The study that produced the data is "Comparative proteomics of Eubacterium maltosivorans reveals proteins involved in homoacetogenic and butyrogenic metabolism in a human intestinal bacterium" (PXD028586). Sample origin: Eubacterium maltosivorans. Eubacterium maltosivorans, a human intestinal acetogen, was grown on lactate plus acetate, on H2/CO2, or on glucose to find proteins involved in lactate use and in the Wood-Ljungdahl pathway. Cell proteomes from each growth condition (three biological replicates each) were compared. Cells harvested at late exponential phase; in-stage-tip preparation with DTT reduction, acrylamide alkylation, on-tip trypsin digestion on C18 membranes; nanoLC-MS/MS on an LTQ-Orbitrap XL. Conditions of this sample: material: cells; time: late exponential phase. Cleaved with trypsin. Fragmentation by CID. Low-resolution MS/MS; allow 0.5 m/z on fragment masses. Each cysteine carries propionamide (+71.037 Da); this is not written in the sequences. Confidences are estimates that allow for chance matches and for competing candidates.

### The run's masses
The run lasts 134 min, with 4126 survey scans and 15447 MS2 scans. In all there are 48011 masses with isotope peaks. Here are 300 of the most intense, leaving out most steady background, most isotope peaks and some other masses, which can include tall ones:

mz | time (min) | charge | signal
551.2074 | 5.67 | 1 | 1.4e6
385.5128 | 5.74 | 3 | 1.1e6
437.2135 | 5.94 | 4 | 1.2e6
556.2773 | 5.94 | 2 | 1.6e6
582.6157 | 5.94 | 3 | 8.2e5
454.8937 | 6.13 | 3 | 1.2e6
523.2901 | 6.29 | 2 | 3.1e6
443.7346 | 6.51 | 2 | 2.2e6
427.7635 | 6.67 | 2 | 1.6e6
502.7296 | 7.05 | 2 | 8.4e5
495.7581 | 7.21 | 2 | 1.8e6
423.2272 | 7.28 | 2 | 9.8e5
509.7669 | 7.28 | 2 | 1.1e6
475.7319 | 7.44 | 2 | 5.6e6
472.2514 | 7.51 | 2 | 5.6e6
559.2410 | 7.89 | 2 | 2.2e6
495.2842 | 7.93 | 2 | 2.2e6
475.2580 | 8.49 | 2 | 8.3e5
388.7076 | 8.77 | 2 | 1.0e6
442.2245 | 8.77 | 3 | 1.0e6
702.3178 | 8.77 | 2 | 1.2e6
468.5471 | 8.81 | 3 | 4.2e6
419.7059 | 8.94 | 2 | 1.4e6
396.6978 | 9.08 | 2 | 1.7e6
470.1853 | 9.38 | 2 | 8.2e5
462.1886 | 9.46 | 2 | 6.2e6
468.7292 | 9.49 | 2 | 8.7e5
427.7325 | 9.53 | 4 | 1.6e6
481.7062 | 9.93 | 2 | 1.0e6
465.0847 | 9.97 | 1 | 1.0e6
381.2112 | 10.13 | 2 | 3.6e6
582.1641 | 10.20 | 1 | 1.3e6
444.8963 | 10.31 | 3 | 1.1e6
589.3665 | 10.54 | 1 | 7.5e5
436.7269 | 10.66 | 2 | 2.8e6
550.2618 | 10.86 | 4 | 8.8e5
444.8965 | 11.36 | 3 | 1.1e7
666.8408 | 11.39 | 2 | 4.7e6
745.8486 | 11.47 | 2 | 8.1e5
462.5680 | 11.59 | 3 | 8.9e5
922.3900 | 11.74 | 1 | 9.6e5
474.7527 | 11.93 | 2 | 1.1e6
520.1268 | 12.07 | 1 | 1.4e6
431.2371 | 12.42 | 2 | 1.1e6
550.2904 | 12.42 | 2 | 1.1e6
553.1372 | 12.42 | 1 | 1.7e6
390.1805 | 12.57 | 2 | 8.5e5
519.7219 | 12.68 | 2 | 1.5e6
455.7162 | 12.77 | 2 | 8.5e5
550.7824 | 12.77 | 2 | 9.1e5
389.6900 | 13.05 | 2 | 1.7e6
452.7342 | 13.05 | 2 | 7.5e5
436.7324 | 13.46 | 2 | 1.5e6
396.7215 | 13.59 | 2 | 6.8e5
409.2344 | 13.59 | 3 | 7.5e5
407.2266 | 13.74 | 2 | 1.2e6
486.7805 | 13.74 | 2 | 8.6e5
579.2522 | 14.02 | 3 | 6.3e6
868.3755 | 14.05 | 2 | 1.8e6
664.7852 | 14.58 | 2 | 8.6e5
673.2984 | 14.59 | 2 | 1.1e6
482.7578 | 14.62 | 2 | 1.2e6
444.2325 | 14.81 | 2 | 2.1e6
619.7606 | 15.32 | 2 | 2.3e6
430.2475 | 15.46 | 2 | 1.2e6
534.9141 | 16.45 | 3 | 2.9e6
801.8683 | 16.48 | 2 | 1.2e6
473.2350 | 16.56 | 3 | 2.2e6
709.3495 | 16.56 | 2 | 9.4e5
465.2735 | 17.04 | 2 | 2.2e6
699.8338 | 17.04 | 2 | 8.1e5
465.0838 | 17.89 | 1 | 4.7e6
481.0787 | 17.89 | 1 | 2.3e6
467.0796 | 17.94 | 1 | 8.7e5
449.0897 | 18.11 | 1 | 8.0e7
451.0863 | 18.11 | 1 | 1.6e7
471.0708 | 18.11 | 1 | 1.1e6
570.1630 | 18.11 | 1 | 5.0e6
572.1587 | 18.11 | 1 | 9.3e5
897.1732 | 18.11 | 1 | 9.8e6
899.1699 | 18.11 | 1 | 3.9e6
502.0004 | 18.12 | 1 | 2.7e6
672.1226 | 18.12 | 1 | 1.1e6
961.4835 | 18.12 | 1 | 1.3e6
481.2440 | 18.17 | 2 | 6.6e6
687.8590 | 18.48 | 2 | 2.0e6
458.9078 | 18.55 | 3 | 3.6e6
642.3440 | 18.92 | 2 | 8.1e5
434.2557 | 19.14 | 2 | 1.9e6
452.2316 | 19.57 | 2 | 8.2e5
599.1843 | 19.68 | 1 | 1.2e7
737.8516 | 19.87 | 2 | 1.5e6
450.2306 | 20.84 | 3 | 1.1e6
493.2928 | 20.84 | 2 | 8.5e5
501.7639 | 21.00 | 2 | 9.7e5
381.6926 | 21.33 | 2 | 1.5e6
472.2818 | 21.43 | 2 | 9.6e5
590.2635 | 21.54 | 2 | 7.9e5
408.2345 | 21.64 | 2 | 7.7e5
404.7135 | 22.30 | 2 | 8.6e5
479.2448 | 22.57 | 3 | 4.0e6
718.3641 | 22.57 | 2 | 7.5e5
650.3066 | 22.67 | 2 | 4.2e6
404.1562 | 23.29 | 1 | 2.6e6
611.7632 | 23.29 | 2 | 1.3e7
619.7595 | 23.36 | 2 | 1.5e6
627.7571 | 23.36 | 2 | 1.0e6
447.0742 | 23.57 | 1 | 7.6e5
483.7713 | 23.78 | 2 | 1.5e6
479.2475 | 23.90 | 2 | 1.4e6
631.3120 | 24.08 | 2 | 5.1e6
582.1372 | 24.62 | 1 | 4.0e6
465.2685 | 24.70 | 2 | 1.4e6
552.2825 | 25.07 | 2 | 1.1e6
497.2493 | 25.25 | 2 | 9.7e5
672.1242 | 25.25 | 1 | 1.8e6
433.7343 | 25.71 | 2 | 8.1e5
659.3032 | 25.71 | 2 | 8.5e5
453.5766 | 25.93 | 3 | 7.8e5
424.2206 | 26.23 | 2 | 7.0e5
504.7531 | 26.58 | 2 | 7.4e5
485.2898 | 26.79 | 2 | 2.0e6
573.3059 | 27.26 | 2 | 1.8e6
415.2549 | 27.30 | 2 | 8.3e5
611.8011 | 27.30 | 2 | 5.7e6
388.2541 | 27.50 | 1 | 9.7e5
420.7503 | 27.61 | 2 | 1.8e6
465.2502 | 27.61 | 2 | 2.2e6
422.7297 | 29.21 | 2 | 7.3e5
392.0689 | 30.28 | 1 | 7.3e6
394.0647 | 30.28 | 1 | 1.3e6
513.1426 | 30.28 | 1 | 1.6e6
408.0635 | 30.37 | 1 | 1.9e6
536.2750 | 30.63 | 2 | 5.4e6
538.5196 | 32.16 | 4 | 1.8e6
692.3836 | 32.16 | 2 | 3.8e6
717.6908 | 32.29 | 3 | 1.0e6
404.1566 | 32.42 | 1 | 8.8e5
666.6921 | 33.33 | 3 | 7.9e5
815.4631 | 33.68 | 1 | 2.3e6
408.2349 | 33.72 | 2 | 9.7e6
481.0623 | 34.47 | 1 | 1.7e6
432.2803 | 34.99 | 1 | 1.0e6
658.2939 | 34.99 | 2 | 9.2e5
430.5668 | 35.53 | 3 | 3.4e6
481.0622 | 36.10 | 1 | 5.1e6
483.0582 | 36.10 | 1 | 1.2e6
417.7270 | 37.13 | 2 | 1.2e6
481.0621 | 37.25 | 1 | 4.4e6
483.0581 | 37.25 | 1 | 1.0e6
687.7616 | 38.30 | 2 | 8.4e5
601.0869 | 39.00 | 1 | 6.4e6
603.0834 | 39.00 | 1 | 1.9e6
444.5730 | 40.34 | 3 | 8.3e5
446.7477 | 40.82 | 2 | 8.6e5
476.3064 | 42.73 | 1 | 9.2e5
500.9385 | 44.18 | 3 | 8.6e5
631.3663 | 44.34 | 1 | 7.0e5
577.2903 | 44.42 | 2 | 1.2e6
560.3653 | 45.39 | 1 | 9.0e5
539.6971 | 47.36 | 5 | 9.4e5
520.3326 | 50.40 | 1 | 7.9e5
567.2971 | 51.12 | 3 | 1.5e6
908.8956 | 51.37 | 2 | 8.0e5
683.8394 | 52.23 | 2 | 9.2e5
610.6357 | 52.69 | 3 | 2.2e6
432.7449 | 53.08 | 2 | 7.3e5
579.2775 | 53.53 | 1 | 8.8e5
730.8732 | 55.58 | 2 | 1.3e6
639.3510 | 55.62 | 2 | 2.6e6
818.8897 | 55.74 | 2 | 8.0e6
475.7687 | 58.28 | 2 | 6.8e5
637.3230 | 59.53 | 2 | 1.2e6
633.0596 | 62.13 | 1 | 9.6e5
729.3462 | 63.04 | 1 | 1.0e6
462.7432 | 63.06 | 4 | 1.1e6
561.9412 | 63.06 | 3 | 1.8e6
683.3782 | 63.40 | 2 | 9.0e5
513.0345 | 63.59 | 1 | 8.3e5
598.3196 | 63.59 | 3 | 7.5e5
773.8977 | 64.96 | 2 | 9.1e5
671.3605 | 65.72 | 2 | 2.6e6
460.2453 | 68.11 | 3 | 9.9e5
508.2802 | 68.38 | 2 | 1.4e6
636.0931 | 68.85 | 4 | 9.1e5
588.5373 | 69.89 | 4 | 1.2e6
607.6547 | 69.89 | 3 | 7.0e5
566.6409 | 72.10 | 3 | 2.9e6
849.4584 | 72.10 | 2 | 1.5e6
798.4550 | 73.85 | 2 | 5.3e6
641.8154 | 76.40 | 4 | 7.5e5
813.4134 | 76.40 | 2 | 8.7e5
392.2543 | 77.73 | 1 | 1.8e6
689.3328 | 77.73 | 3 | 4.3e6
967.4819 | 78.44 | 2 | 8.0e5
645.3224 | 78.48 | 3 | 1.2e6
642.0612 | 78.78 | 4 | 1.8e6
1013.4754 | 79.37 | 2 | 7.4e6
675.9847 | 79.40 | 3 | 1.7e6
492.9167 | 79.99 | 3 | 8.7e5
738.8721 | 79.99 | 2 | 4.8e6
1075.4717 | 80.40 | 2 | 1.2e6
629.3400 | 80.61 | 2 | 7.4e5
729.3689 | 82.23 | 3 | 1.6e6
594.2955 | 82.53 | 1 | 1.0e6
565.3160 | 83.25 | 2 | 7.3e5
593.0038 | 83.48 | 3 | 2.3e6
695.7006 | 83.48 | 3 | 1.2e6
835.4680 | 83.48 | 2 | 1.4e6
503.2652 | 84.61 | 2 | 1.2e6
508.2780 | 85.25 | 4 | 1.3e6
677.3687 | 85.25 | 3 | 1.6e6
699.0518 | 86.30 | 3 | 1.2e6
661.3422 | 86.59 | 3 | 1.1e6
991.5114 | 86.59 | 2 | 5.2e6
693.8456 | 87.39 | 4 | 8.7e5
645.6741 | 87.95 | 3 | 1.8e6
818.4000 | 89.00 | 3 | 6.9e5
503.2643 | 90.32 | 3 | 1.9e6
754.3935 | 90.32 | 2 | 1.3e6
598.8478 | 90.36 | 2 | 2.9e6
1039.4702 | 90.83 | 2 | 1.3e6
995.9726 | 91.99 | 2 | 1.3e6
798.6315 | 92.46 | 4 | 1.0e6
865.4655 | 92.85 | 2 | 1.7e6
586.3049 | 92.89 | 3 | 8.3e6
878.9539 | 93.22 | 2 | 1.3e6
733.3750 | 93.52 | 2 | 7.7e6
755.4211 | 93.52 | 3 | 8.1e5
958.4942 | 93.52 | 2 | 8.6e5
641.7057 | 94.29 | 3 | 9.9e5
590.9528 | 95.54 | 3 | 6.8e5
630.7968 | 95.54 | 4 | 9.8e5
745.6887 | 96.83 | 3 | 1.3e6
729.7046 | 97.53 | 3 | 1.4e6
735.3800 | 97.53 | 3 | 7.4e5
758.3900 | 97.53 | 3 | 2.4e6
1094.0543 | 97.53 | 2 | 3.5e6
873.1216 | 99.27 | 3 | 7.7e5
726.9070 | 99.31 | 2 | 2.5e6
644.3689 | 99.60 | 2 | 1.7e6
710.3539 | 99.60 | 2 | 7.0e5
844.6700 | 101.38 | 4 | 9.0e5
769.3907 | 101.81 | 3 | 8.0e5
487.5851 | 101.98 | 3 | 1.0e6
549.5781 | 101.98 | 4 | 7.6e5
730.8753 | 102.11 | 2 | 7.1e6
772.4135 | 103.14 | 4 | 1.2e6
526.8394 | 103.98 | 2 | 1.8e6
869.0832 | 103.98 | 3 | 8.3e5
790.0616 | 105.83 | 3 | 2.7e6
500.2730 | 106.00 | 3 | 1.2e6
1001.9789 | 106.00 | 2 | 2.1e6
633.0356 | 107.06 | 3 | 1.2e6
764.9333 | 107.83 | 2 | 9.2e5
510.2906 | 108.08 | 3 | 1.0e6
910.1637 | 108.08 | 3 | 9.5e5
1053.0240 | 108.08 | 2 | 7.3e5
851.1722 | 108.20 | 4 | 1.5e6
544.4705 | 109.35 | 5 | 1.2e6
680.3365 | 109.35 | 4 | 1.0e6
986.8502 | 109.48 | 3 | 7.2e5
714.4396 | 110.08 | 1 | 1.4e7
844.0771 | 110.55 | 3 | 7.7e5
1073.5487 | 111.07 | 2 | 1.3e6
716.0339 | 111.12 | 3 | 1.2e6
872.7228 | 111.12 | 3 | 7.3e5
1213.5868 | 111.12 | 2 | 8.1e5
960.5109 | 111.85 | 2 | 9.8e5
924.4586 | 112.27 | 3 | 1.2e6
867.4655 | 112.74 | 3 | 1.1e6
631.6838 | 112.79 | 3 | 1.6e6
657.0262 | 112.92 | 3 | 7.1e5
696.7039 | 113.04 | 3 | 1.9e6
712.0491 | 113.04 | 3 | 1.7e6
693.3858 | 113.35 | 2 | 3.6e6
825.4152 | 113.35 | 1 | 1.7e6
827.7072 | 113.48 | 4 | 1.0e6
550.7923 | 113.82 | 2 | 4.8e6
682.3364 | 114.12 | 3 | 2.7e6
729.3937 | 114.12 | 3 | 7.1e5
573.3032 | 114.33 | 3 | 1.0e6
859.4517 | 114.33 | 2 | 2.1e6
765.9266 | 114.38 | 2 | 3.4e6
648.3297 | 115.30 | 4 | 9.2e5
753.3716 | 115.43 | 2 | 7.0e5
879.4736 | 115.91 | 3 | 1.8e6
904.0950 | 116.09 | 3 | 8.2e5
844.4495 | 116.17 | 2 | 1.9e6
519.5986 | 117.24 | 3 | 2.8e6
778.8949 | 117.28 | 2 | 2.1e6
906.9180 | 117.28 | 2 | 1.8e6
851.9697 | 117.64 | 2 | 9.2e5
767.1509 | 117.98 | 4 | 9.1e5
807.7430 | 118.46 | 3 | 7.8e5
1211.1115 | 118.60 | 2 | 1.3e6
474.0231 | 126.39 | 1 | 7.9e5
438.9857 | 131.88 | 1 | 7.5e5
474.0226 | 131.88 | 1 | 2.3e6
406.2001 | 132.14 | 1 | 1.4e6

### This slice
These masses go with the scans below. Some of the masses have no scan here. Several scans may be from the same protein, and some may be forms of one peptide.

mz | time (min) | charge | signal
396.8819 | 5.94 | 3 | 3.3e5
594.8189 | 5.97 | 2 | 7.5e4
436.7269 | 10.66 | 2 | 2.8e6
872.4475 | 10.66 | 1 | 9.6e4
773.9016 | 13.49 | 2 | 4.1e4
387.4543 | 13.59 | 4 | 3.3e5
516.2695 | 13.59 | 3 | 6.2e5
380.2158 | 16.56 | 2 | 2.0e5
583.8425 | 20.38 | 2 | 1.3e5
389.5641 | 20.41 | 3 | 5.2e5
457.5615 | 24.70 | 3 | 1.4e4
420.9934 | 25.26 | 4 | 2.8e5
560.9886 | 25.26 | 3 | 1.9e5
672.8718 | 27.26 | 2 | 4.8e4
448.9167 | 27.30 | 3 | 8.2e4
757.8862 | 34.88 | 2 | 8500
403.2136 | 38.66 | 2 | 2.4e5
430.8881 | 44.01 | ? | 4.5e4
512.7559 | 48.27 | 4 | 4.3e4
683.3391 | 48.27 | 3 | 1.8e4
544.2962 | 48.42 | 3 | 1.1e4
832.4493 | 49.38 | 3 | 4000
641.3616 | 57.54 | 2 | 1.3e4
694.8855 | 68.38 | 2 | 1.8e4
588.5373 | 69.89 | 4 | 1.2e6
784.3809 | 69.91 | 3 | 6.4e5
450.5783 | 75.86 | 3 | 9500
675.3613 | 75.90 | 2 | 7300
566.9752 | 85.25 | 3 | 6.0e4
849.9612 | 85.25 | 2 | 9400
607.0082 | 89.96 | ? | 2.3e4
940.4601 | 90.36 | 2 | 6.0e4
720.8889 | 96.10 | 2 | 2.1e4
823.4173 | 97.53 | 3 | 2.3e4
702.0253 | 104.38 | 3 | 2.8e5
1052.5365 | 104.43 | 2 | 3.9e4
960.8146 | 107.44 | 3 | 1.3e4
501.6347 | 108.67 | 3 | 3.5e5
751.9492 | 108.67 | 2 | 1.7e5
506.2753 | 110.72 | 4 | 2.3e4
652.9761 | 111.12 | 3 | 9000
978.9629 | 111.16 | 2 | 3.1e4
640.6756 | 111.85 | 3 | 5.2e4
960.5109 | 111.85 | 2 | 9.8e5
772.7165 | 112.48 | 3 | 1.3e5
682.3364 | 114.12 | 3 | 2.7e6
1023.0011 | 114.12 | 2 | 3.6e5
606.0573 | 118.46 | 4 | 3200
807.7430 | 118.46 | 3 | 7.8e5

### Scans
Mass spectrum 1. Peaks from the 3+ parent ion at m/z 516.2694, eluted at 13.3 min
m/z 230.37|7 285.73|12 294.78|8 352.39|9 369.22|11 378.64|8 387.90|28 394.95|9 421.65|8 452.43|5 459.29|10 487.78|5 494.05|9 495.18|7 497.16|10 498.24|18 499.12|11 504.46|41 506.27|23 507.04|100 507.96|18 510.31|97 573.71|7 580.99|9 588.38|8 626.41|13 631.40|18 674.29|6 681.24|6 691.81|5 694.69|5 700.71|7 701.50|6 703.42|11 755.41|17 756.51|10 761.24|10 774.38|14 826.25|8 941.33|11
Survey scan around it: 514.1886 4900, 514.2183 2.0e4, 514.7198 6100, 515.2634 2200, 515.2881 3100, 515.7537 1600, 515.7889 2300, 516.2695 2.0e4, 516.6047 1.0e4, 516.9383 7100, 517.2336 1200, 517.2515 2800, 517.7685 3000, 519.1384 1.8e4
Call: EGVTKEEADEIKAK 99%
Peaks accounted for: precursor-H2O^3 at 510.31 | y11^2 at 631.40 | b5-NH3 at 498.24 | b7-H2O at 755.41 | y7 at 774.38 | b6-H2O at 626.41 | y6 at 703.42 | b9-H2O at 941.33 | b4-H2O at 369.22 | b5-H2O at 497.16 | y4 at 459.29 | b7-H2O iso1 at 756.51 | y10^2 at 580.99 | y6^2 at 352.39 | y5 at 588.38 | y5^2 at 294.78 | y4^2 at 230.37 | y12^2 at 681.24 | y8^2 at 452.43 | b13-H2O^2 at 691.81

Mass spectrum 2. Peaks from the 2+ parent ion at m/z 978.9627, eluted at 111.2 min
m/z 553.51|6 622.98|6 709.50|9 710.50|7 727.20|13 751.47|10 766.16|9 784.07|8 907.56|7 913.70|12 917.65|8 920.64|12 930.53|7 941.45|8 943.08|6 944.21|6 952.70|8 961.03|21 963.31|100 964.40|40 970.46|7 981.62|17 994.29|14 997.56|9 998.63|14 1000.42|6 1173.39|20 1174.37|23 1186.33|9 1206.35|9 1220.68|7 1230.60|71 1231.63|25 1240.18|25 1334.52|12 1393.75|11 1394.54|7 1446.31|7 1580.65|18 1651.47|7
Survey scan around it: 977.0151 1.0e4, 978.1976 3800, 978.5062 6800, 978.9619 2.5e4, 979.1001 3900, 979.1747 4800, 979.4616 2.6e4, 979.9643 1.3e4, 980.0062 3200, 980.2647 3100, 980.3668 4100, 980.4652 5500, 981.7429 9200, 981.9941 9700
Call: AFEESYGPIPDGAFVAMR 99%
Peaks accounted for: y9 at 963.31 | y12 at 1230.60 | y9 iso1 at 964.40 | y12 iso1 at 1231.63 | y11 at 1173.39 | b15 at 1580.65 | b9 at 994.29 | b6 at 727.20 | b13 at 1334.52 | y13 at 1393.75 | y7 at 751.47 | b11 at 1206.35 | b7-H2O at 766.16 | b7 at 784.07 | b16 at 1651.47

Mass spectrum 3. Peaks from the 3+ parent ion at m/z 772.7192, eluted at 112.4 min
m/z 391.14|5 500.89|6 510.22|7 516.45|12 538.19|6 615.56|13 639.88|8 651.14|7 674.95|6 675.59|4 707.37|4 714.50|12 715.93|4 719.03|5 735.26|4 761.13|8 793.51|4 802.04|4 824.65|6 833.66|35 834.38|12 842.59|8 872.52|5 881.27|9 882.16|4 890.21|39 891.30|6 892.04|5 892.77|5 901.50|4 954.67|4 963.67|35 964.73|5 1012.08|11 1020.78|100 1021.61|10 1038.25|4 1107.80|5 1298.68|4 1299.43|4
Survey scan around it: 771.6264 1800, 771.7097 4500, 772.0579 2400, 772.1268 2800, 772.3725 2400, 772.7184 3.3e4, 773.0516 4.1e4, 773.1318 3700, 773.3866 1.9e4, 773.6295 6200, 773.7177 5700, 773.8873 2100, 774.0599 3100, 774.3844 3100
Call: LYNFLDNSAMFKGTVVPEDR 99%
Peaks accounted for: y18^2 at 1020.78 | y16^2 at 890.21 | y15^2 at 833.66 | y17^2 at 963.67 | y5 at 615.56 | y6 at 714.50 | y4 at 516.45 | y16-H2O^2 at 881.27 | b15-H2O^2 at 842.59 | y11^2 at 639.88 | y9^2 at 500.89 | y15-H2O^2 at 824.65 | b4 at 538.19 | y13^2 at 719.03 | b16-H2O^2 at 892.04 | y8 at 872.52 | b3 at 391.14 | y12^2 at 675.59 | b11-H2O at 1298.68 | b14^2 at 802.04 | y19^3 at 735.26 | y17-H2O^2 at 954.67

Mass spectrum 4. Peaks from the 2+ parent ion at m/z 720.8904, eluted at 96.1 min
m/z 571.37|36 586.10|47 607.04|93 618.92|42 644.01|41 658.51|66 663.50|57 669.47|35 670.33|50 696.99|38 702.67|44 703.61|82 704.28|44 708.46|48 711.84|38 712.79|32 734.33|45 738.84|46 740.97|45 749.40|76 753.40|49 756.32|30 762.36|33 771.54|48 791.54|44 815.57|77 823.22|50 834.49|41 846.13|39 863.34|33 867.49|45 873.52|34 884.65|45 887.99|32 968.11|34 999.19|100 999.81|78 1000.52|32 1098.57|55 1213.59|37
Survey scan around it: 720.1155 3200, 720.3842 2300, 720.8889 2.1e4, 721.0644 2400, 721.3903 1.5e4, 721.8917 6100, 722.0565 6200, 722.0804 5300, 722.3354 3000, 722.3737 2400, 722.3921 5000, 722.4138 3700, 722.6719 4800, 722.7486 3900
Call: DLNVDLLSLSSHK 99%
Peaks accounted for: y11^2 at 607.04 | y9 at 999.81 | y6 at 658.51 | y12^2 at 663.50 | y10 at 1098.57 | b6 at 670.33 | y7 at 771.54 | y8 at 884.65 | precursor-H2O^2 at 711.84 | y5 at 571.37

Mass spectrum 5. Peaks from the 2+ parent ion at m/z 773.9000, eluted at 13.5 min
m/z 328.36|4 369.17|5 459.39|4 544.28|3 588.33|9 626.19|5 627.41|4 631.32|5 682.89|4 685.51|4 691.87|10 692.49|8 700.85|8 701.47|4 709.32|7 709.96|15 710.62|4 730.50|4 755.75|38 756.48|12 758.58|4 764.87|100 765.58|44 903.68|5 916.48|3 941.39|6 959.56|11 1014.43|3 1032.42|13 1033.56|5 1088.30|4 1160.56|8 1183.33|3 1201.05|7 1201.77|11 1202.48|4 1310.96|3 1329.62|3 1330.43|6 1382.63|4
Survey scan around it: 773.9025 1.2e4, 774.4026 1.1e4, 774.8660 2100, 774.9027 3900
Same neutral mass as scan 1, at another charge and at about the same time. The peaks in common include scan 1's y4, y5 and y11^2.
Call: EGVTKEEADEIKAK 99%
Peaks accounted for: precursor-H2O^2 at 764.87 | y9 at 1032.42 | y7-H2O or b7-NH3 at 756.48 | b9 at 959.56 | b11 at 1201.77 | b13-H2O^2 at 691.87 | y5 at 588.33 | b13^2 or y13-H2O^2 at 700.85 | y10 at 1160.56 | b9-H2O at 941.39 | y8 at 903.68 | b6-H2O at 626.19 | y9 iso1 at 1033.56 | b4-H2O at 369.17 | y11^2 at 631.32 | y3-H2O at 328.36 | y4 at 459.39 | b13-H2O at 1382.63 | y6-H2O at 685.51 | y9-H2O at 1014.43 | b12 at 1329.62

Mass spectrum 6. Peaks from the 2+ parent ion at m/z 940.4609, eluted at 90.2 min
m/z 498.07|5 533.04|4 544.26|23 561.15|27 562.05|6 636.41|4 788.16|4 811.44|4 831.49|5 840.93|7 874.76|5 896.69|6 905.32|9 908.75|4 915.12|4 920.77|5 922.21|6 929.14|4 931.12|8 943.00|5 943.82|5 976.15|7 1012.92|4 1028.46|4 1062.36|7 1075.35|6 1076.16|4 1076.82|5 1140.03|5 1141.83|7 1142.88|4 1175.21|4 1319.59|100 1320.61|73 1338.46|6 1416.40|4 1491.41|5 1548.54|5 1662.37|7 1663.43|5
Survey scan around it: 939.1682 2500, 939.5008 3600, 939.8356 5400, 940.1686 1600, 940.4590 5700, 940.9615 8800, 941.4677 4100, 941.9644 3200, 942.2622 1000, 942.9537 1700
Call: SLM(ox)NVPFVTGNEELDAK 90%
Peaks accounted for: y12 at 1319.59 | y12 iso1 at 1320.61 | b5 at 561.15 | b5-NH3 at 544.26 | precursor-H2O^2 at 931.12 | b10 at 1062.36 | y9 at 976.15 | b5 iso1 at 562.05 | y10 at 1075.35 | y10 iso1 at 1076.16 | b13-H2O at 1416.40 | b7-NH3 at 788.16 | a5 at 533.04

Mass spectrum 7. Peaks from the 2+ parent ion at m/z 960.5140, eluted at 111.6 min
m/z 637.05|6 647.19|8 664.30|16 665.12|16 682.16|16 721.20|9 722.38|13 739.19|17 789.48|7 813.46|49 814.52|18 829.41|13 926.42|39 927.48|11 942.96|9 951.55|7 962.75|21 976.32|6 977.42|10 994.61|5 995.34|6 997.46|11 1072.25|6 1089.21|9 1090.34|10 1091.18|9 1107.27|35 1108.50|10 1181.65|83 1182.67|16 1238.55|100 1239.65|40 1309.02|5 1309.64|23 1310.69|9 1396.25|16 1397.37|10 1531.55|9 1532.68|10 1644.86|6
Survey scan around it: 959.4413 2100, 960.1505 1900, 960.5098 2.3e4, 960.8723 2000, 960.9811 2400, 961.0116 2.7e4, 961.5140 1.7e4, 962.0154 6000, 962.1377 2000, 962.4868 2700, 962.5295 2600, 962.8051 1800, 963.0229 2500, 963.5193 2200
Call: VYNFSAGPSALPVEVLEK 99%
Peaks accounted for: y12 at 1238.55 | y11 at 1181.65 | y7 at 813.46 | y12 iso1 at 1239.65 | y8 at 926.42 | b11 at 1107.27 | y13 at 1309.64 | y7 iso1 at 814.52 | b7 at 739.19 | b6-NH3 at 665.12 | b6-H2O at 664.30 | b6 at 682.16 | y11 iso1 at 1182.67 | y16^2 at 829.41 | y8 iso1 at 927.48 | y9 at 997.46 | b11-NH3 at 1090.34 | b15 iso1 at 1532.68 | y13 iso1 at 1310.69 | b15 at 1531.55 | b7-H2O at 721.20 | b11-NH3 iso1 at 1091.18 | precursor-H2O^2 at 951.55 | b16 at 1644.86 | b10-H2O at 976.32

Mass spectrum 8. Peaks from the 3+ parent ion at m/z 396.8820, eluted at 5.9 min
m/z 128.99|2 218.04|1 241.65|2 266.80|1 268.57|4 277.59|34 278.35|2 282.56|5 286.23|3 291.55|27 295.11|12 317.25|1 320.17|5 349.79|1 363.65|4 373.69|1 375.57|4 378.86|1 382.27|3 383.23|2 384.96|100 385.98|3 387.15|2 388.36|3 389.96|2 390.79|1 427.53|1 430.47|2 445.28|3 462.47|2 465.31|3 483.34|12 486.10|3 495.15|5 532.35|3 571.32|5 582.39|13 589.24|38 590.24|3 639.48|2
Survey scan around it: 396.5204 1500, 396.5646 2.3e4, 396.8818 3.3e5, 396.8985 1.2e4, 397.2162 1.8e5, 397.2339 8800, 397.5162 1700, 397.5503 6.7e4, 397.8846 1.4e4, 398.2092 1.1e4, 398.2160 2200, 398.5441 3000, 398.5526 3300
Call: EGGRTVGSGAVAK 99%
Peaks accounted for: y7 at 589.24 | b6-H2O^2 at 291.55 | b6-H2O at 582.39 | y7^2 at 295.11 | b5-H2O at 483.34 | y4 at 388.36 | y5 at 445.28 | y6 at 532.35 | y7 iso1 at 590.24 | b4-H2O at 382.27

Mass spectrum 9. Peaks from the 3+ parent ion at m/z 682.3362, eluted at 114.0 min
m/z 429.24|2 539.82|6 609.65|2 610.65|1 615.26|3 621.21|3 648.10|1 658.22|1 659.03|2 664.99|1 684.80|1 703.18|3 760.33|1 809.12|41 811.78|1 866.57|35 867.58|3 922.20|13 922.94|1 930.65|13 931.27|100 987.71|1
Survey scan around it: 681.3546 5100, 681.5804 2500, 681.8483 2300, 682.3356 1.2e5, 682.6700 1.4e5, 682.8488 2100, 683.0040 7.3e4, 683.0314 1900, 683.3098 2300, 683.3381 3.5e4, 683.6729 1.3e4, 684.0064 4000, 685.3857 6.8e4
Call: ALEDPDGEWGDKIVELMK 90%
Peaks accounted for: y16^2 at 931.27 | y14^2 at 809.12 | y15^2 at 866.57 | y16-H2O^2 at 922.20 | y14^3 at 539.82 | y16^3 at 621.21 | y12^2 at 703.18 | b4 at 429.24 | y17^3 at 659.03

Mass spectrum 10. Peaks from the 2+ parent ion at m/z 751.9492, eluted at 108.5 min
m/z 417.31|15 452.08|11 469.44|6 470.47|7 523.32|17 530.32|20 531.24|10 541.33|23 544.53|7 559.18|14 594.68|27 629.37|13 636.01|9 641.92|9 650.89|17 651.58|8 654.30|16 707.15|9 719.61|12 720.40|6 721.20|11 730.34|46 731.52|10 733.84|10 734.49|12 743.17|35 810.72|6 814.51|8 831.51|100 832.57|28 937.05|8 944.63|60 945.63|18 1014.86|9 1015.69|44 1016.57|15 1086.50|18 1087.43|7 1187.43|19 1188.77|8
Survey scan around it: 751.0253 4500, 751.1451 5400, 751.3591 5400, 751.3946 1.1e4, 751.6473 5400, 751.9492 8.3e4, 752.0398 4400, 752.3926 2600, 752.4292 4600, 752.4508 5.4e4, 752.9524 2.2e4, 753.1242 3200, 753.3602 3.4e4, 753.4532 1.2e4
Call: TTLTAAITTVLNKR 99%
Peaks accounted for: y7 at 831.51 | y8 at 944.63 | y6 at 730.34 | y9 at 1015.69 | precursor-H2O^2 at 743.17 | y7 iso1 at 832.57 | b6-H2O at 541.33 | y4 at 530.32 | y8 iso1 at 945.63 | y10 or b11 at 1086.50 | y12^2 at 650.89 | b7-H2O at 654.30 | y9 iso1 at 1016.57 | y3 or b4 at 417.31 | b6 at 559.18 | y5 at 629.37 | y6 iso1 at 731.52 | y7-NH3 at 814.51 | b5-H2O at 470.47

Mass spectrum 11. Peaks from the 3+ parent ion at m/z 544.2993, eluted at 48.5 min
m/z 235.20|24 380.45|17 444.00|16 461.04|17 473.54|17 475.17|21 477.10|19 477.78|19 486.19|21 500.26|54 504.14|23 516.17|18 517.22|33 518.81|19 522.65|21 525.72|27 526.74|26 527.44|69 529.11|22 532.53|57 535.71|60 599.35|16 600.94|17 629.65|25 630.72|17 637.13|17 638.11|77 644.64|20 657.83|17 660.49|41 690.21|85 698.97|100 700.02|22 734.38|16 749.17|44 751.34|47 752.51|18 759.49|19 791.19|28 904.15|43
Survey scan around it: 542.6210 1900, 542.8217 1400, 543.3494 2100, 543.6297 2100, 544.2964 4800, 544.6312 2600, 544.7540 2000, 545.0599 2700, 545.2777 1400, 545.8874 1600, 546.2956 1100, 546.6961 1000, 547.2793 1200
Call: EGGRTVGSGAVAKIITD 99%
Peaks accounted for: b15^2 at 698.97 | b16^3 at 500.26 | y16^2 at 751.34 | y6 at 660.49 | y2 at 235.20 | b11^2 at 486.19 | y7 at 759.49 | y11^2 at 516.17 | y7^2 at 380.45

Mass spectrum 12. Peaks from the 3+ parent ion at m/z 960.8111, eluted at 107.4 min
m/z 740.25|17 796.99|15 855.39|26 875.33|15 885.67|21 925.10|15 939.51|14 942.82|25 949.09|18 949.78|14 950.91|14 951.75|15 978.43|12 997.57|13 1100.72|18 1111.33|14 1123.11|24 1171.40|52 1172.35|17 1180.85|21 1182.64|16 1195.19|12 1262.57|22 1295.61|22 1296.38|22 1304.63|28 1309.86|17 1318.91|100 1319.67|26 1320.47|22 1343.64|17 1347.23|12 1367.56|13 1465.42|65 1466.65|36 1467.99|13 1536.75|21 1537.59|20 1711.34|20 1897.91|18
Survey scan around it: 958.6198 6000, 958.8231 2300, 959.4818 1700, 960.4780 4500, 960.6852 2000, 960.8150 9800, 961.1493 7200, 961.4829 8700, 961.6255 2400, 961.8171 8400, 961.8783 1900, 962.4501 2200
Call: AYQEAGRYGDALAVASSADKTFSYIPK with an M+1 precursor 95% or AYQ(deam)EAGRYGDALAVASSADKTFSYIPK 5%
Peaks accounted for (best match): b25^2 at 1318.91 | b23-H2O^2 at 1171.40 | y7 at 855.39 | y18^2 at 942.82 | b12 at 1295.61 | b24^2 at 1262.57 | b23^2 at 1180.85 | b15 at 1536.75 | b15 iso1 at 1537.59 | b19^2 at 949.09 | y12 at 1343.64 | y23^3 at 796.99 | b8 at 939.51 | b10 at 1111.33 | b26^2 at 1367.56 | b9-H2O at 978.43

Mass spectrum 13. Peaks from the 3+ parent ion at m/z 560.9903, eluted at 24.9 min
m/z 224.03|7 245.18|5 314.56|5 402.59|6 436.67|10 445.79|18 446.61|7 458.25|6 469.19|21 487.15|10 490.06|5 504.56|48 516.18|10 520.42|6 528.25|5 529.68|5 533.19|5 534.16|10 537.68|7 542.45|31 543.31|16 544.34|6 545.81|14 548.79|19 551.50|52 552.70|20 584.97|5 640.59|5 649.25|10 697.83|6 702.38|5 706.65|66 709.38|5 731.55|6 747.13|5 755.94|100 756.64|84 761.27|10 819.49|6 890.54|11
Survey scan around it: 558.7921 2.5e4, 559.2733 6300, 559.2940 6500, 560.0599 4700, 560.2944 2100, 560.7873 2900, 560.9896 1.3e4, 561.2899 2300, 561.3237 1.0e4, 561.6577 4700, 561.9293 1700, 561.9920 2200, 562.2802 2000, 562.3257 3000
Call: AVVDEAPKPLKEGVTK 90%
Peaks accounted for: y14^2 at 755.94 | y13^2 at 706.65 | y14^3 at 504.56 | y10^2 at 548.79 | y8^2 at 436.67 | y5-NH3 at 516.18 | y12^2 at 649.25 | y5 at 533.19

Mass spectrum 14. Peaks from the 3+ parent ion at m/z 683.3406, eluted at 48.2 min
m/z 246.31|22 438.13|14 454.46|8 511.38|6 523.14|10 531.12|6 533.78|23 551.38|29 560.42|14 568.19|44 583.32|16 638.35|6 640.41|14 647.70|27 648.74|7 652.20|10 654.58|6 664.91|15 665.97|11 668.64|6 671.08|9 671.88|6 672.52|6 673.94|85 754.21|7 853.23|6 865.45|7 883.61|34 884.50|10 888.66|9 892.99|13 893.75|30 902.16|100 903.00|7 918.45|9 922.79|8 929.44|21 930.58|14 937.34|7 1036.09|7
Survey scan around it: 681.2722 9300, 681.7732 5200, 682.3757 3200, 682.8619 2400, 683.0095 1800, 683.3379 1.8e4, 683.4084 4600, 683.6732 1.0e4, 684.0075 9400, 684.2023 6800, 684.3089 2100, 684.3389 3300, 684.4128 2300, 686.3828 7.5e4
Call: ERGITISTAHVEYETDAR 90%
Peaks accounted for: b16^2 at 902.16 | y7 at 883.61 | y9-H2O^2 at 551.38 | b10^2 at 533.78 | y2 at 246.31 | b11^2 at 583.32 | y9^2 at 560.42 | b16-H2O^2 at 892.99 | y7 iso1 at 884.50 | y7-H2O at 865.45

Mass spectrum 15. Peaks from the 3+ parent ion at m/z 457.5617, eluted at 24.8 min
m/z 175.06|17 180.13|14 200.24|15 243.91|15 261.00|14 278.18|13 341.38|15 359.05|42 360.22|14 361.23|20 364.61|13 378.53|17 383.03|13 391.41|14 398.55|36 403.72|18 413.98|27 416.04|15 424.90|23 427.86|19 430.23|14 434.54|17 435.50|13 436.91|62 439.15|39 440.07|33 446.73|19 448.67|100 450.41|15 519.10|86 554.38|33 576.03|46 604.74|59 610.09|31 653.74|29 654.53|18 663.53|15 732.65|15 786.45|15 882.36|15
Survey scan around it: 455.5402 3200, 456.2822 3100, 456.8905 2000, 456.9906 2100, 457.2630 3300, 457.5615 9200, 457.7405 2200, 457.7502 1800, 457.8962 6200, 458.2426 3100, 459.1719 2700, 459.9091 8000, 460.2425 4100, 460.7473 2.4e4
Call: YGNPSSIYKEGR 99%
Peaks accounted for: b5 or y9^2 at 519.10 | y11^2 at 604.74 | y10^2 at 576.03 | y3 at 361.23 | y1 at 175.06 | b8 at 882.36 | y6^2 at 383.03

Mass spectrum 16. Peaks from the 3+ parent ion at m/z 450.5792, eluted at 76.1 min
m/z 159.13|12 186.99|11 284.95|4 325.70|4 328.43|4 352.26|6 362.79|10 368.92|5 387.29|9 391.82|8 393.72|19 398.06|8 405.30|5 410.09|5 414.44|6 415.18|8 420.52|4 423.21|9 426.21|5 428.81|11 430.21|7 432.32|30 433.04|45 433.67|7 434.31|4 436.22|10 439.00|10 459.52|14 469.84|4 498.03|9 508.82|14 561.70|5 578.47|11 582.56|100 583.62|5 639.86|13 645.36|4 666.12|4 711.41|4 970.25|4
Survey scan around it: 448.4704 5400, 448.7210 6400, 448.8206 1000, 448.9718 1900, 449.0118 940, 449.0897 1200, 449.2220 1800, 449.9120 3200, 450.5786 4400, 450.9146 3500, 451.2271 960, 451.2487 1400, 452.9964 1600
Call: ADFVLTGNWAKK 90%
Peaks accounted for: y10^2 at 582.56 | b4 at 433.04 | y7-H2O^2 at 393.72 | y9^2 at 508.82 | y8^2 at 459.52 | y11^2 at 639.86 | imm. W at 159.13 | b2 at 186.99 | b4-H2O at 415.18 | y6^2 at 352.26

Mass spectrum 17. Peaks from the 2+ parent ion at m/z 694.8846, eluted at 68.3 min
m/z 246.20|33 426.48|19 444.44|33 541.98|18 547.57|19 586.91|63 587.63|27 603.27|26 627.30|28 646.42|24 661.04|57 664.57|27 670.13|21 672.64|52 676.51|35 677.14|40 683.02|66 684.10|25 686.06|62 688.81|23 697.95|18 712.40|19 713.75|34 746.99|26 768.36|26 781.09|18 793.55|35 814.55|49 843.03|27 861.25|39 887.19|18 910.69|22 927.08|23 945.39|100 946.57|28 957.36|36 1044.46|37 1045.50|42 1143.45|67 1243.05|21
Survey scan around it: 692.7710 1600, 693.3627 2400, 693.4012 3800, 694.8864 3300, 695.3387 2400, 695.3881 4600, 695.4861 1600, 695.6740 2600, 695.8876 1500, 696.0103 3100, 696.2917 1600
Call: SEKVTQLIEDVK 99%
Peaks accounted for: y8 at 945.39 | b10 at 1143.45 | y10^2 at 586.91 | precursor-H2O^2 at 686.06 | y9 at 1044.46 | y2 at 246.20 | y8 iso1 at 946.57 | b7-H2O at 768.36 | y5 at 603.27

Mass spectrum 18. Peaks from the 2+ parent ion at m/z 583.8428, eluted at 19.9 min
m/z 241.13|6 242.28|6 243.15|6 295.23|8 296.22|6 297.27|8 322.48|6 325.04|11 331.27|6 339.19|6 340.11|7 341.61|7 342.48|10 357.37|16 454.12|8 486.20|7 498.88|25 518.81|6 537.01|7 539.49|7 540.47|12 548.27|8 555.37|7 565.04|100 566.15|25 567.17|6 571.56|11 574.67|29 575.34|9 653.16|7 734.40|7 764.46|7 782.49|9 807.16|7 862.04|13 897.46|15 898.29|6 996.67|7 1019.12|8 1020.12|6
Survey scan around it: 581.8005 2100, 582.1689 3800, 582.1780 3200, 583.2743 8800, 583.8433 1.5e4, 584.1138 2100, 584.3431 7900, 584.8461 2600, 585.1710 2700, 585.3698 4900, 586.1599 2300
Call: AVVDEAPKPLK 99%
Peaks accounted for: precursor-H2O^2 at 574.67 | y9^2 at 498.88 | y3 at 357.37 | y8 at 897.46 | y7 at 782.49 | y10^2 at 548.27 | a5 at 486.20 | y3-NH3 at 340.11 | y9 at 996.67 | y7-H2O at 764.46 | y3-H2O at 339.19 | y8 iso1 at 898.29

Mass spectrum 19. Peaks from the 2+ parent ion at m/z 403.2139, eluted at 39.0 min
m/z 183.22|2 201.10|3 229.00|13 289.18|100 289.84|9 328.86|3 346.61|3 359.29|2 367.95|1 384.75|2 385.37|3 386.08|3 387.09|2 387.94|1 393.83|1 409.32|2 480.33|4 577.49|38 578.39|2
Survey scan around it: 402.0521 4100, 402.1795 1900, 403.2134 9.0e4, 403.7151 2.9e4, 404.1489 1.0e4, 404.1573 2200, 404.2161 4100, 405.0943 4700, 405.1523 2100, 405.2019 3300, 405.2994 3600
Call: LDPASFR 95%
Peaks accounted for: y5^2 at 289.18 | y5 at 577.49 | b2 at 229.00 | y4 at 480.33 | a2 at 201.10 | y5 iso1 at 578.39 | y3 at 409.32

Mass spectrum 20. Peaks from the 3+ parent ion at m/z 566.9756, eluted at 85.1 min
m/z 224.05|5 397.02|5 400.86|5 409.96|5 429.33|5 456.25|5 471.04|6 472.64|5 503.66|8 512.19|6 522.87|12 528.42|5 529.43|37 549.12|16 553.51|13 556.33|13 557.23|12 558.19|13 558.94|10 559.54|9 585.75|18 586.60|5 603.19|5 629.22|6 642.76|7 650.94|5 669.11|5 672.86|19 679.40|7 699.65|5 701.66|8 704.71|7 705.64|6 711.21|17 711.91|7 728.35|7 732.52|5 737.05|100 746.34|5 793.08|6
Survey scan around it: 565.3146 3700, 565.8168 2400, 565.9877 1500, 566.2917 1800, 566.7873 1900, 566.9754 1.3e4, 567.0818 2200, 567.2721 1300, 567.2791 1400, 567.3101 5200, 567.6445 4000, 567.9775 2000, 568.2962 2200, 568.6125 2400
Call: LLDEGRSGDNIGALLR 99%
Peaks accounted for: y14^2 at 737.05 | y5 at 529.43 | b11^2 at 585.75 | y13^2 at 679.40 | b5 at 528.42

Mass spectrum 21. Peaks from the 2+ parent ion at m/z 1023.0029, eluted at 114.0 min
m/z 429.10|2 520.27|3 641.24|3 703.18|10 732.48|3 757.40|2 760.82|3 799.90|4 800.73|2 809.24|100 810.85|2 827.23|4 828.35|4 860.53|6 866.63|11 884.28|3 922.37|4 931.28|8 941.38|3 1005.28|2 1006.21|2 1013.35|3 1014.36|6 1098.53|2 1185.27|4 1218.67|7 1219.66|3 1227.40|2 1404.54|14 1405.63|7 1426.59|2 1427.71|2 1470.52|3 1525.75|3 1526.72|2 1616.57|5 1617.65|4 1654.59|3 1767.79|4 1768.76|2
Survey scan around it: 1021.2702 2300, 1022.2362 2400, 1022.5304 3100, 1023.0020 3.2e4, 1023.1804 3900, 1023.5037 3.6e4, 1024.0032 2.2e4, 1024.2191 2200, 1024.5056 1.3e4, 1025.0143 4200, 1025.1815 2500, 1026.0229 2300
Same neutral mass as scan 9, in a different charge state and at about the same time. The peaks in common include scan 9's b4, y12^2, y15^2 and y16^2.
Call: ALEDPDGEWGDKIVELMK 99%
Peaks accounted for: b8-H2O or y14^2 at 809.24 | y12 at 1404.54 | y15^2 at 866.63 | y12^2 at 703.18 | y16^2 at 931.28 | y12 iso1 at 1405.63 | y10 at 1218.67 | y7 at 860.53 | y14 at 1616.57 | b11 at 1185.27 | b16 at 1767.79 | b8 at 827.23 | y14-H2O^2 at 799.90 | y14 iso1 at 1617.65 | b6 at 641.24 | b15 at 1654.59 | b14 at 1525.75 | y4 at 520.27 | y10 iso1 at 1219.66 | b9 at 1013.35 | y6 at 732.48 | b13 at 1426.59 | b16 iso1 at 1768.76 | b13 iso1 at 1427.71 | b14 iso1 at 1526.72 | b4 at 429.10

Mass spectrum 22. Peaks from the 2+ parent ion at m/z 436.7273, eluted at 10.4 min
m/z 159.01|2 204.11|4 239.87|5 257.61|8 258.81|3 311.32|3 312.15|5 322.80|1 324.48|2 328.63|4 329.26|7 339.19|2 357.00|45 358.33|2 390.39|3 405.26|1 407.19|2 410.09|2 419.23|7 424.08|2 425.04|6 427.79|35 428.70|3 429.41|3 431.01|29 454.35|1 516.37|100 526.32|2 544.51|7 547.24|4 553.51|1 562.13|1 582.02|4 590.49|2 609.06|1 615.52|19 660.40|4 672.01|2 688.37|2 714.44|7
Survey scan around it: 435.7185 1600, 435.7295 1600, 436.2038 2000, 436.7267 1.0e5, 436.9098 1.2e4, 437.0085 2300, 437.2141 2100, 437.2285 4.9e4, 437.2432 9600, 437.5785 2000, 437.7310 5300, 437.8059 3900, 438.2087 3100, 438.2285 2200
Relative to scan 3, this peptide measures about 1443.70 Da lighter. Shared peaks include scan 3's y4, y5 and y6.
Call: GTVVPEDR 98%
Peaks accounted for: y4 at 516.37 | precursor-H2O^2 at 427.79 | y5 at 615.52 | a4 at 329.26 | y3 at 419.23 | y6 at 714.44 | b4-H2O at 339.19 | b5 at 454.35

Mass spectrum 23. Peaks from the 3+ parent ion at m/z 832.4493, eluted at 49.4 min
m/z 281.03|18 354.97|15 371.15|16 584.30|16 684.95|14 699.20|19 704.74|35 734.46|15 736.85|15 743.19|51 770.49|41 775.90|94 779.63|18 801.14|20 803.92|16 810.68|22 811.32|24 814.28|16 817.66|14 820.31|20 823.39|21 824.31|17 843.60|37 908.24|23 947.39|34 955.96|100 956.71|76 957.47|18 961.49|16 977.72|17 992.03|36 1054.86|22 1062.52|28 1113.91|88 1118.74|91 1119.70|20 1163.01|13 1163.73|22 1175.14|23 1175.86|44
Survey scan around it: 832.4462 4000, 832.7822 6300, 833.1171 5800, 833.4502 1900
Relative to scan 13, this peptide measures about 814.38 Da heavier. Shifted by that mass, divided by the ion's charge: that scan's y8^2 to 843.60 (y15^2 here), y10^2 to 955.96 (y17^2 here), y13^2 to 1113.91 (y20^2 here), y14^3 to 775.90 (y21^3 here).
Call: AVVDEAPKPLKEGVTKEEADEIK 90%
Peaks accounted for: y17^2 at 955.96 | y21^3 at 775.90 | b21^2 at 1118.74 | y20^2 at 1113.91 | y20^3 at 743.19 | y15^2 at 843.60 | y18^2 at 992.03 | y6 or y19^3 at 704.74 | y9 at 1062.52 | b22^2 at 1175.14 | b8 at 810.68 | b16-H2O^2 at 823.39 | b18^2 or y8 at 961.49

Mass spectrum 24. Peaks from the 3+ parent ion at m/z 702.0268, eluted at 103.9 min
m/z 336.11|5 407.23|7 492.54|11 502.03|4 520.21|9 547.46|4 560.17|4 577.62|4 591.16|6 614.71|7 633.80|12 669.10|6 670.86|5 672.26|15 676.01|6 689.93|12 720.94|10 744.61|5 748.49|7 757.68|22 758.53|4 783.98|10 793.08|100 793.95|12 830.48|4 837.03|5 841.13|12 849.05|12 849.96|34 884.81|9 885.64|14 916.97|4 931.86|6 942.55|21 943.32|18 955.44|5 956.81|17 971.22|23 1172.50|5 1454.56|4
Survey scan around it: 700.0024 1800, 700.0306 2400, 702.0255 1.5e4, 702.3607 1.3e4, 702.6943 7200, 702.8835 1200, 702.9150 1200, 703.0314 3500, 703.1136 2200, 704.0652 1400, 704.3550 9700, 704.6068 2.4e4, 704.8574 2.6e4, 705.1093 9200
Call: YGDALAVASSADKTFSYIPK 99%
Peaks accounted for: y15^2 or b16^2 at 793.08 | y19^2 at 971.22 | y14^2 at 757.68 | y18^2 at 942.55 | y12^2 or b7-H2O at 672.26 | y8^2 at 492.54 | b16-H2O^2 or y15-H2O^2 at 783.98 | y4 or b5 at 520.21 | y17^2 at 884.81 | b4 at 407.23 | y14-H2O^2 at 748.49 | b6 at 591.16 | b14^2 at 676.01 | b3 at 336.11

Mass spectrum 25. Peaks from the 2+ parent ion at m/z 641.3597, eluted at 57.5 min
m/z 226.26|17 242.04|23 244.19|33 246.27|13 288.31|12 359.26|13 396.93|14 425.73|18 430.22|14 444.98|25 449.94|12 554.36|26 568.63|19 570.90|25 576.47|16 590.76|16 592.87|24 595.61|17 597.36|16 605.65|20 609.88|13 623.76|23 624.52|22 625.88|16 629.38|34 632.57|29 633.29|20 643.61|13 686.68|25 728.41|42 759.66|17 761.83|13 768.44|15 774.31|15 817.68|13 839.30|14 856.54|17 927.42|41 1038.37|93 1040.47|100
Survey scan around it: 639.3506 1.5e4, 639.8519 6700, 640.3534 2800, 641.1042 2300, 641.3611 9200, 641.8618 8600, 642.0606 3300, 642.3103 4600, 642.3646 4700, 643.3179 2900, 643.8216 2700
Call: LQLAQAINADPK 99%
Peaks accounted for: y10 at 1040.47 | b10 at 1038.37 | y7 at 728.41 | y9 at 927.42 | y2 at 244.19 | precursor-H2O^2 at 632.57 | b5 at 554.36 | b2 at 242.04 | y8 at 856.54 | y2-H2O at 226.26 | y4 at 430.22 | y3 at 359.26

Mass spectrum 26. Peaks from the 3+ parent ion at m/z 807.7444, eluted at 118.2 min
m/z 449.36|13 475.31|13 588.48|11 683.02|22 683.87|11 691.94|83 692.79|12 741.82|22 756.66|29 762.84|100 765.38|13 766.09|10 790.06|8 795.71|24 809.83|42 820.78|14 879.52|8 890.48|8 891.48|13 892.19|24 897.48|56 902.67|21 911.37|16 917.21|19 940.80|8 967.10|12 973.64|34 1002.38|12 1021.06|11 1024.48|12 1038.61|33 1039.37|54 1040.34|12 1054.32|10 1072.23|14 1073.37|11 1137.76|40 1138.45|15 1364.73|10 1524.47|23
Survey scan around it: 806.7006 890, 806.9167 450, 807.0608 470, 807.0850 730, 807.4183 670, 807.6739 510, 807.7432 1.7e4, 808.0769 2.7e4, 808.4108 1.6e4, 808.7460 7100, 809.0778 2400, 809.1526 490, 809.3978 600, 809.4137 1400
Call: ELLDEYEFPGDDTPIVIGSALK 90%
Peaks accounted for: b13^2 at 762.84 | y14^2 at 691.94 | y9 at 897.48 | b8 at 1039.37 | b21^2 or y21-H2O^2 at 1137.76 | b17^2 at 973.64 | b7 at 892.19 | b13 at 1524.47 | y14-H2O^2 at 683.02 | b16^2 at 917.21 | y17^2 at 911.37 | y9^2 at 449.36 | y15^2 at 765.38 | y5 at 475.31 | y19-H2O^2 at 1024.48 | b8 iso1 at 1040.34 | y18-H2O^2 at 967.10 | b18^2 at 1002.38 | y6 at 588.48 | y9-H2O at 879.52

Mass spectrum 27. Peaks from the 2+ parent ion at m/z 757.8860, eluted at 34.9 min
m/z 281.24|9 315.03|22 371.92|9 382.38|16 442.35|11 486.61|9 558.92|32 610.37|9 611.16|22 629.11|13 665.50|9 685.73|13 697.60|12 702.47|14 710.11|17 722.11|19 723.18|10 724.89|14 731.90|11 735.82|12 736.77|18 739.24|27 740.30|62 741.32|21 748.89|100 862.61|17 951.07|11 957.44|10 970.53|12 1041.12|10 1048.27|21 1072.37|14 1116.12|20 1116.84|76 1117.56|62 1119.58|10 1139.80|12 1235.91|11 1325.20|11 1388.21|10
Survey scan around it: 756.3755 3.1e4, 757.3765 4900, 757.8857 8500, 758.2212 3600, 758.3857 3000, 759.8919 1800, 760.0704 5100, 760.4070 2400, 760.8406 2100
Call: ANGGVPGMEAINKEK 90%
Peaks accounted for: precursor-H2O^2 at 748.89 | y10 at 1116.84 | y10^2 at 558.92 | b5-NH3 at 382.38 | y6 at 702.47 | y13^2 at 665.50

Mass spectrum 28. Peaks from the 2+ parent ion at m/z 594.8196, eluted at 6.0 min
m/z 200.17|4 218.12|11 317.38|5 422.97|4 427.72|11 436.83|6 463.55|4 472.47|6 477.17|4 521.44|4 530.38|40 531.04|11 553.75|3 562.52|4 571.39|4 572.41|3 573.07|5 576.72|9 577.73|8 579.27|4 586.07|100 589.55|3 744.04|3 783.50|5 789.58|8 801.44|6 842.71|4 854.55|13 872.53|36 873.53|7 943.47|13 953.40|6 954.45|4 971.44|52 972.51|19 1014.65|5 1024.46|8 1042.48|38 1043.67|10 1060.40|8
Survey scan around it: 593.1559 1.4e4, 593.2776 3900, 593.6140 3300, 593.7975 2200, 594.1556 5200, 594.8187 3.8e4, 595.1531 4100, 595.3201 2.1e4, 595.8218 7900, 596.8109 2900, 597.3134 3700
Against scan 11, the neutral mass is about 442.25 Da lighter. Shifted by that mass, divided by the ion's charge: scan 11's y6 to 218.12 (y2 here), y7 to 317.38 (y3 here), y16^2 to 530.38 (y12^2 here).
Call: EGGRTVGSGAVAK 99%
Peaks accounted for: precursor-H2O^2 at 586.07 | b11 at 971.44 | y12^2 at 530.38 | b12 at 1042.48 | b10 at 872.53 | b11 iso1 at 972.51 | b10-H2O at 854.55 | a11 at 943.47 | y2 at 218.12 | b10-H2O^2 at 427.72 | b12 iso1 at 1043.67 | y9 at 789.58 | b12-H2O at 1024.46 | b10 iso1 at 873.53 | b9 at 801.44 | b11-H2O at 953.40 | b9-H2O at 783.50 | y3 at 317.38 | a12 at 1014.65 | y7-H2O at 571.39 | y2-H2O at 200.17 | y7 at 589.55

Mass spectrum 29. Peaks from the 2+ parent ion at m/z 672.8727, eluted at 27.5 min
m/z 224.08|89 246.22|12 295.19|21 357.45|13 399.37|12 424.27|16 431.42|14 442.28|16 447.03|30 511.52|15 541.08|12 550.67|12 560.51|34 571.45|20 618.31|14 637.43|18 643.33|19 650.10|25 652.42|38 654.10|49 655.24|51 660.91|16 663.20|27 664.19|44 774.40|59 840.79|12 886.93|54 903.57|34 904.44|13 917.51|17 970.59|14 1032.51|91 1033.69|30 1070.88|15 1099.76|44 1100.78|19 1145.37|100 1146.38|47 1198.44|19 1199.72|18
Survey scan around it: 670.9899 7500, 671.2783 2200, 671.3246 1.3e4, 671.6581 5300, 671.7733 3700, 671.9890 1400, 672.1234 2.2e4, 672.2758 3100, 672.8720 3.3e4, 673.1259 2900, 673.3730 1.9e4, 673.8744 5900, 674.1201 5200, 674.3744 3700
Call: AKIEEVGGSVEVK 99%
Peaks accounted for: y11 at 1145.37 | y10 at 1032.51 | y8 at 774.40 | y11 iso1 at 1146.38 | b11 at 1099.76 | precursor-H2O^2 at 664.19 | b6-H2O at 652.42 | y9 at 903.57 | y10 iso1 at 1033.69 | b3-H2O at 295.19 | b5 at 571.45 | b11 iso1 at 1100.78 | b12 at 1198.44 | y12^2 at 637.43 | b4 at 442.28 | b4-H2O at 424.27 | b10 at 970.59 | y6 at 618.31 | y9 iso1 at 904.44 | y2 at 246.22

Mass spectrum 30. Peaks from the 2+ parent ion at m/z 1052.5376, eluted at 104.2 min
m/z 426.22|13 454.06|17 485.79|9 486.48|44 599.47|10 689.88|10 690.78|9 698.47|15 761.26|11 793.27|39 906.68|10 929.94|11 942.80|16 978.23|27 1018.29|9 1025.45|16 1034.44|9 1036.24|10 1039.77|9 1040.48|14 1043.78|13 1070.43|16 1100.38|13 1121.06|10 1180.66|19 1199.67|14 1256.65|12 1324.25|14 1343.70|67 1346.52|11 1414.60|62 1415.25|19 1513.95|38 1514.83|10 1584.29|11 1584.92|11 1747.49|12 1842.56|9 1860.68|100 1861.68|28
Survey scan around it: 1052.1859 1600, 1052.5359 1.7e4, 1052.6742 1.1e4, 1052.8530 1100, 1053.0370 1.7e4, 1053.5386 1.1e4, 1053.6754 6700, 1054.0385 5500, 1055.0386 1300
Call: YGDALAVASSADKTFSYIPK 90%
Peaks accounted for: b18 at 1860.68 | y12 at 1343.70 | y13 at 1414.60 | y15^2 or b16^2 at 793.27 | y14 at 1513.95 | b18 iso1 at 1861.68 | y18^2 at 942.80 | precursor-H2O^2 at 1043.78 | y11 at 1256.65 | y15 at 1584.92 | b8 at 761.26 | y14 iso1 at 1514.83

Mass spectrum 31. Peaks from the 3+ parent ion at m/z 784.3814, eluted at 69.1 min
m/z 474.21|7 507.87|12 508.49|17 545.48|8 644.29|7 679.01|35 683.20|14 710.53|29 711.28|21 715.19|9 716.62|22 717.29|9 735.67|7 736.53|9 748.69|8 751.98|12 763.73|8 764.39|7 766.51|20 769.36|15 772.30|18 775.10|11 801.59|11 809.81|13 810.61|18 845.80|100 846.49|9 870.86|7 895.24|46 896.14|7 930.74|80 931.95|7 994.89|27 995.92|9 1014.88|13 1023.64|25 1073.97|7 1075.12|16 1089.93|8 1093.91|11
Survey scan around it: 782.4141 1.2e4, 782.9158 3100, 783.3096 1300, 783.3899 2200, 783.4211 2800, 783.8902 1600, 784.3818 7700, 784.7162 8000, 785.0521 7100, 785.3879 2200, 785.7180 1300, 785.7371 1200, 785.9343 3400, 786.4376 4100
Call: FGTGEAVAFDNIDKAPEERER 99%
Peaks accounted for: y14^2 at 845.80 | y16^2 at 930.74 | y15^2 at 895.24 | y11^2 at 679.01 | y17^2 at 994.89 | y18^2 at 1023.64 | y19^3 at 716.62 | b15^2 at 769.36 | y13^2 at 809.81 | y8^2 at 507.87 | y12^2 at 736.53 | y19^2 at 1073.97 | b5-H2O at 474.21 | y20^3 at 735.67 | b7-H2O at 644.29

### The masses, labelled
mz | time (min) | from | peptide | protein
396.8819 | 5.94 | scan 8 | EGGRTVGSGAVAK | tuf
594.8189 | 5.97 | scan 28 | EGGRTVGSGAVAK | tuf
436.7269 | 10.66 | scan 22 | GTVVPEDR | serC
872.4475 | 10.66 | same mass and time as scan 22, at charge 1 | GTVVPEDR | serC
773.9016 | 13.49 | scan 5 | EGVTKEEADEIKAK | rplL
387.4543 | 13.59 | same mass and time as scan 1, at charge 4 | EGVTKEEADEIKAK | rplL
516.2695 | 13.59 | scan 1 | EGVTKEEADEIKAK | rplL
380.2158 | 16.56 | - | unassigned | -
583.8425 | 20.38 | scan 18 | AVVDEAPKPLK | rplL
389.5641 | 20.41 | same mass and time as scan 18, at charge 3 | AVVDEAPKPLK | rplL
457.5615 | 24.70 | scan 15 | YGNPSSIYKEGR | nifS
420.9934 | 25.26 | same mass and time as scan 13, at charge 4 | AVVDEAPKPLKEGVTK | rplL
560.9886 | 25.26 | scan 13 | AVVDEAPKPLKEGVTK | rplL
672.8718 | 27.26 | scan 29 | AKIEEVGGSVEVK | rplL
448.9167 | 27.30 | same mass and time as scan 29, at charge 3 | AKIEEVGGSVEVK | rplL
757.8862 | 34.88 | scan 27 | ANGGVPGMEAINKEK | serC
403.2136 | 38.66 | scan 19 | LDPASFR | serC
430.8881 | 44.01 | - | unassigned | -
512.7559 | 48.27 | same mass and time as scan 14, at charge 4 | ERGITISTAHVEYETDAR | tuf
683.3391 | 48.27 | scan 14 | ERGITISTAHVEYETDAR | tuf
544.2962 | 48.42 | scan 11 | EGGRTVGSGAVAKIITD | tuf
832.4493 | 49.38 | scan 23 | AVVDEAPKPLKEGVTKEEADEIK | rplL
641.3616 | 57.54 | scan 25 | LQLAQAINADPK | nifS
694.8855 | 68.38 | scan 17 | SEKVTQLIEDVK | rplL
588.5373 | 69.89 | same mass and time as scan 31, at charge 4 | FGTGEAVAFDNIDKAPEERER | tuf
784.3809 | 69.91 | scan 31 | FGTGEAVAFDNIDKAPEERER | tuf
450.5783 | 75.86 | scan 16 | ADFVLTGNWAKK | serC
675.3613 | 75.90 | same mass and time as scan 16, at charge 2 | ADFVLTGNWAKK | serC
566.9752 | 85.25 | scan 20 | LLDEGRSGDNIGALLR | tuf
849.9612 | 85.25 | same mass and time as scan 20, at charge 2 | LLDEGRSGDNIGALLR | tuf
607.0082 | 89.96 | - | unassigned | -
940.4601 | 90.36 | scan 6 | SLM(ox)NVPFVTGNEELDAK | serC
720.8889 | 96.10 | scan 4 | DLNVDLLSLSSHK | nifS
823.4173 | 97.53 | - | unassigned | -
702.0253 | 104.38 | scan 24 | YGDALAVASSADKTFSYIPK | serC
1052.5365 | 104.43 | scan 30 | YGDALAVASSADKTFSYIPK | serC
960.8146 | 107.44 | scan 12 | AYQEAGRYGDALAVASSADKTFSYIPK with an M+1 precursor | serC
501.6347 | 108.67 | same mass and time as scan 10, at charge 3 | TTLTAAITTVLNKR | tuf
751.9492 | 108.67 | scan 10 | TTLTAAITTVLNKR | tuf
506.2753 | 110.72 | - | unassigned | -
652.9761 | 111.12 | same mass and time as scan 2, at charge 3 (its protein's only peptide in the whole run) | AFEESYGPIPDGAFVAMR | Cyclase family protein (A0A4P9C4T9) (rests on one peptide)
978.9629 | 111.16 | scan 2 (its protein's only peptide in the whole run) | AFEESYGPIPDGAFVAMR | Cyclase family protein (A0A4P9C4T9) (rests on one peptide)
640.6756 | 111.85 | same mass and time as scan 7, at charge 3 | VYNFSAGPSALPVEVLEK | serC
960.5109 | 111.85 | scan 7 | VYNFSAGPSALPVEVLEK | serC
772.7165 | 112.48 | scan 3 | LYNFLDNSAMFKGTVVPEDR | serC
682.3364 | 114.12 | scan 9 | ALEDPDGEWGDKIVELMK | tuf
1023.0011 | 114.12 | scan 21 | ALEDPDGEWGDKIVELMK | tuf
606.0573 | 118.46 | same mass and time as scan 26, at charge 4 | ELLDEYEFPGDDTPIVIGSALK | tuf
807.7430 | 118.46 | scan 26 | ELLDEYEFPGDDTPIVIGSALK | tuf

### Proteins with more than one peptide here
- Scans 1, 5, 13, 17, 18, 23 and 29: 6 peptides of Large ribosomal subunit protein bL12 (rplL, A0A4V1GMH2). These scans cover residues 2-13 and 91-126 of its 126 residues.
- Scans 3, 6, 7, 12, 16, 19, 22, 24, 27 and 30: 9 peptides of Phosphoserine aminotransferase (serC, A0A4P9CB50). These scans cover residues 4-21, 94-139, 258-272 and 276-312 of its 362 residues.
- Scans 4, 15 and 25: 3 peptides of Cysteine desulfurase IscS (nifS, A0A4V1GLZ0). These scans cover residues 30-41, 52-63 and 190-202 of its 402 residues.
- Scans 8, 9, 10, 11, 14, 20, 21, 26, 28 and 31: 8 peptides of Elongation factor Tu (tuf, A0A2A5TGZ6). These scans cover residues 26-76, 157-196, 267-282 and 381-397 of its 397 residues.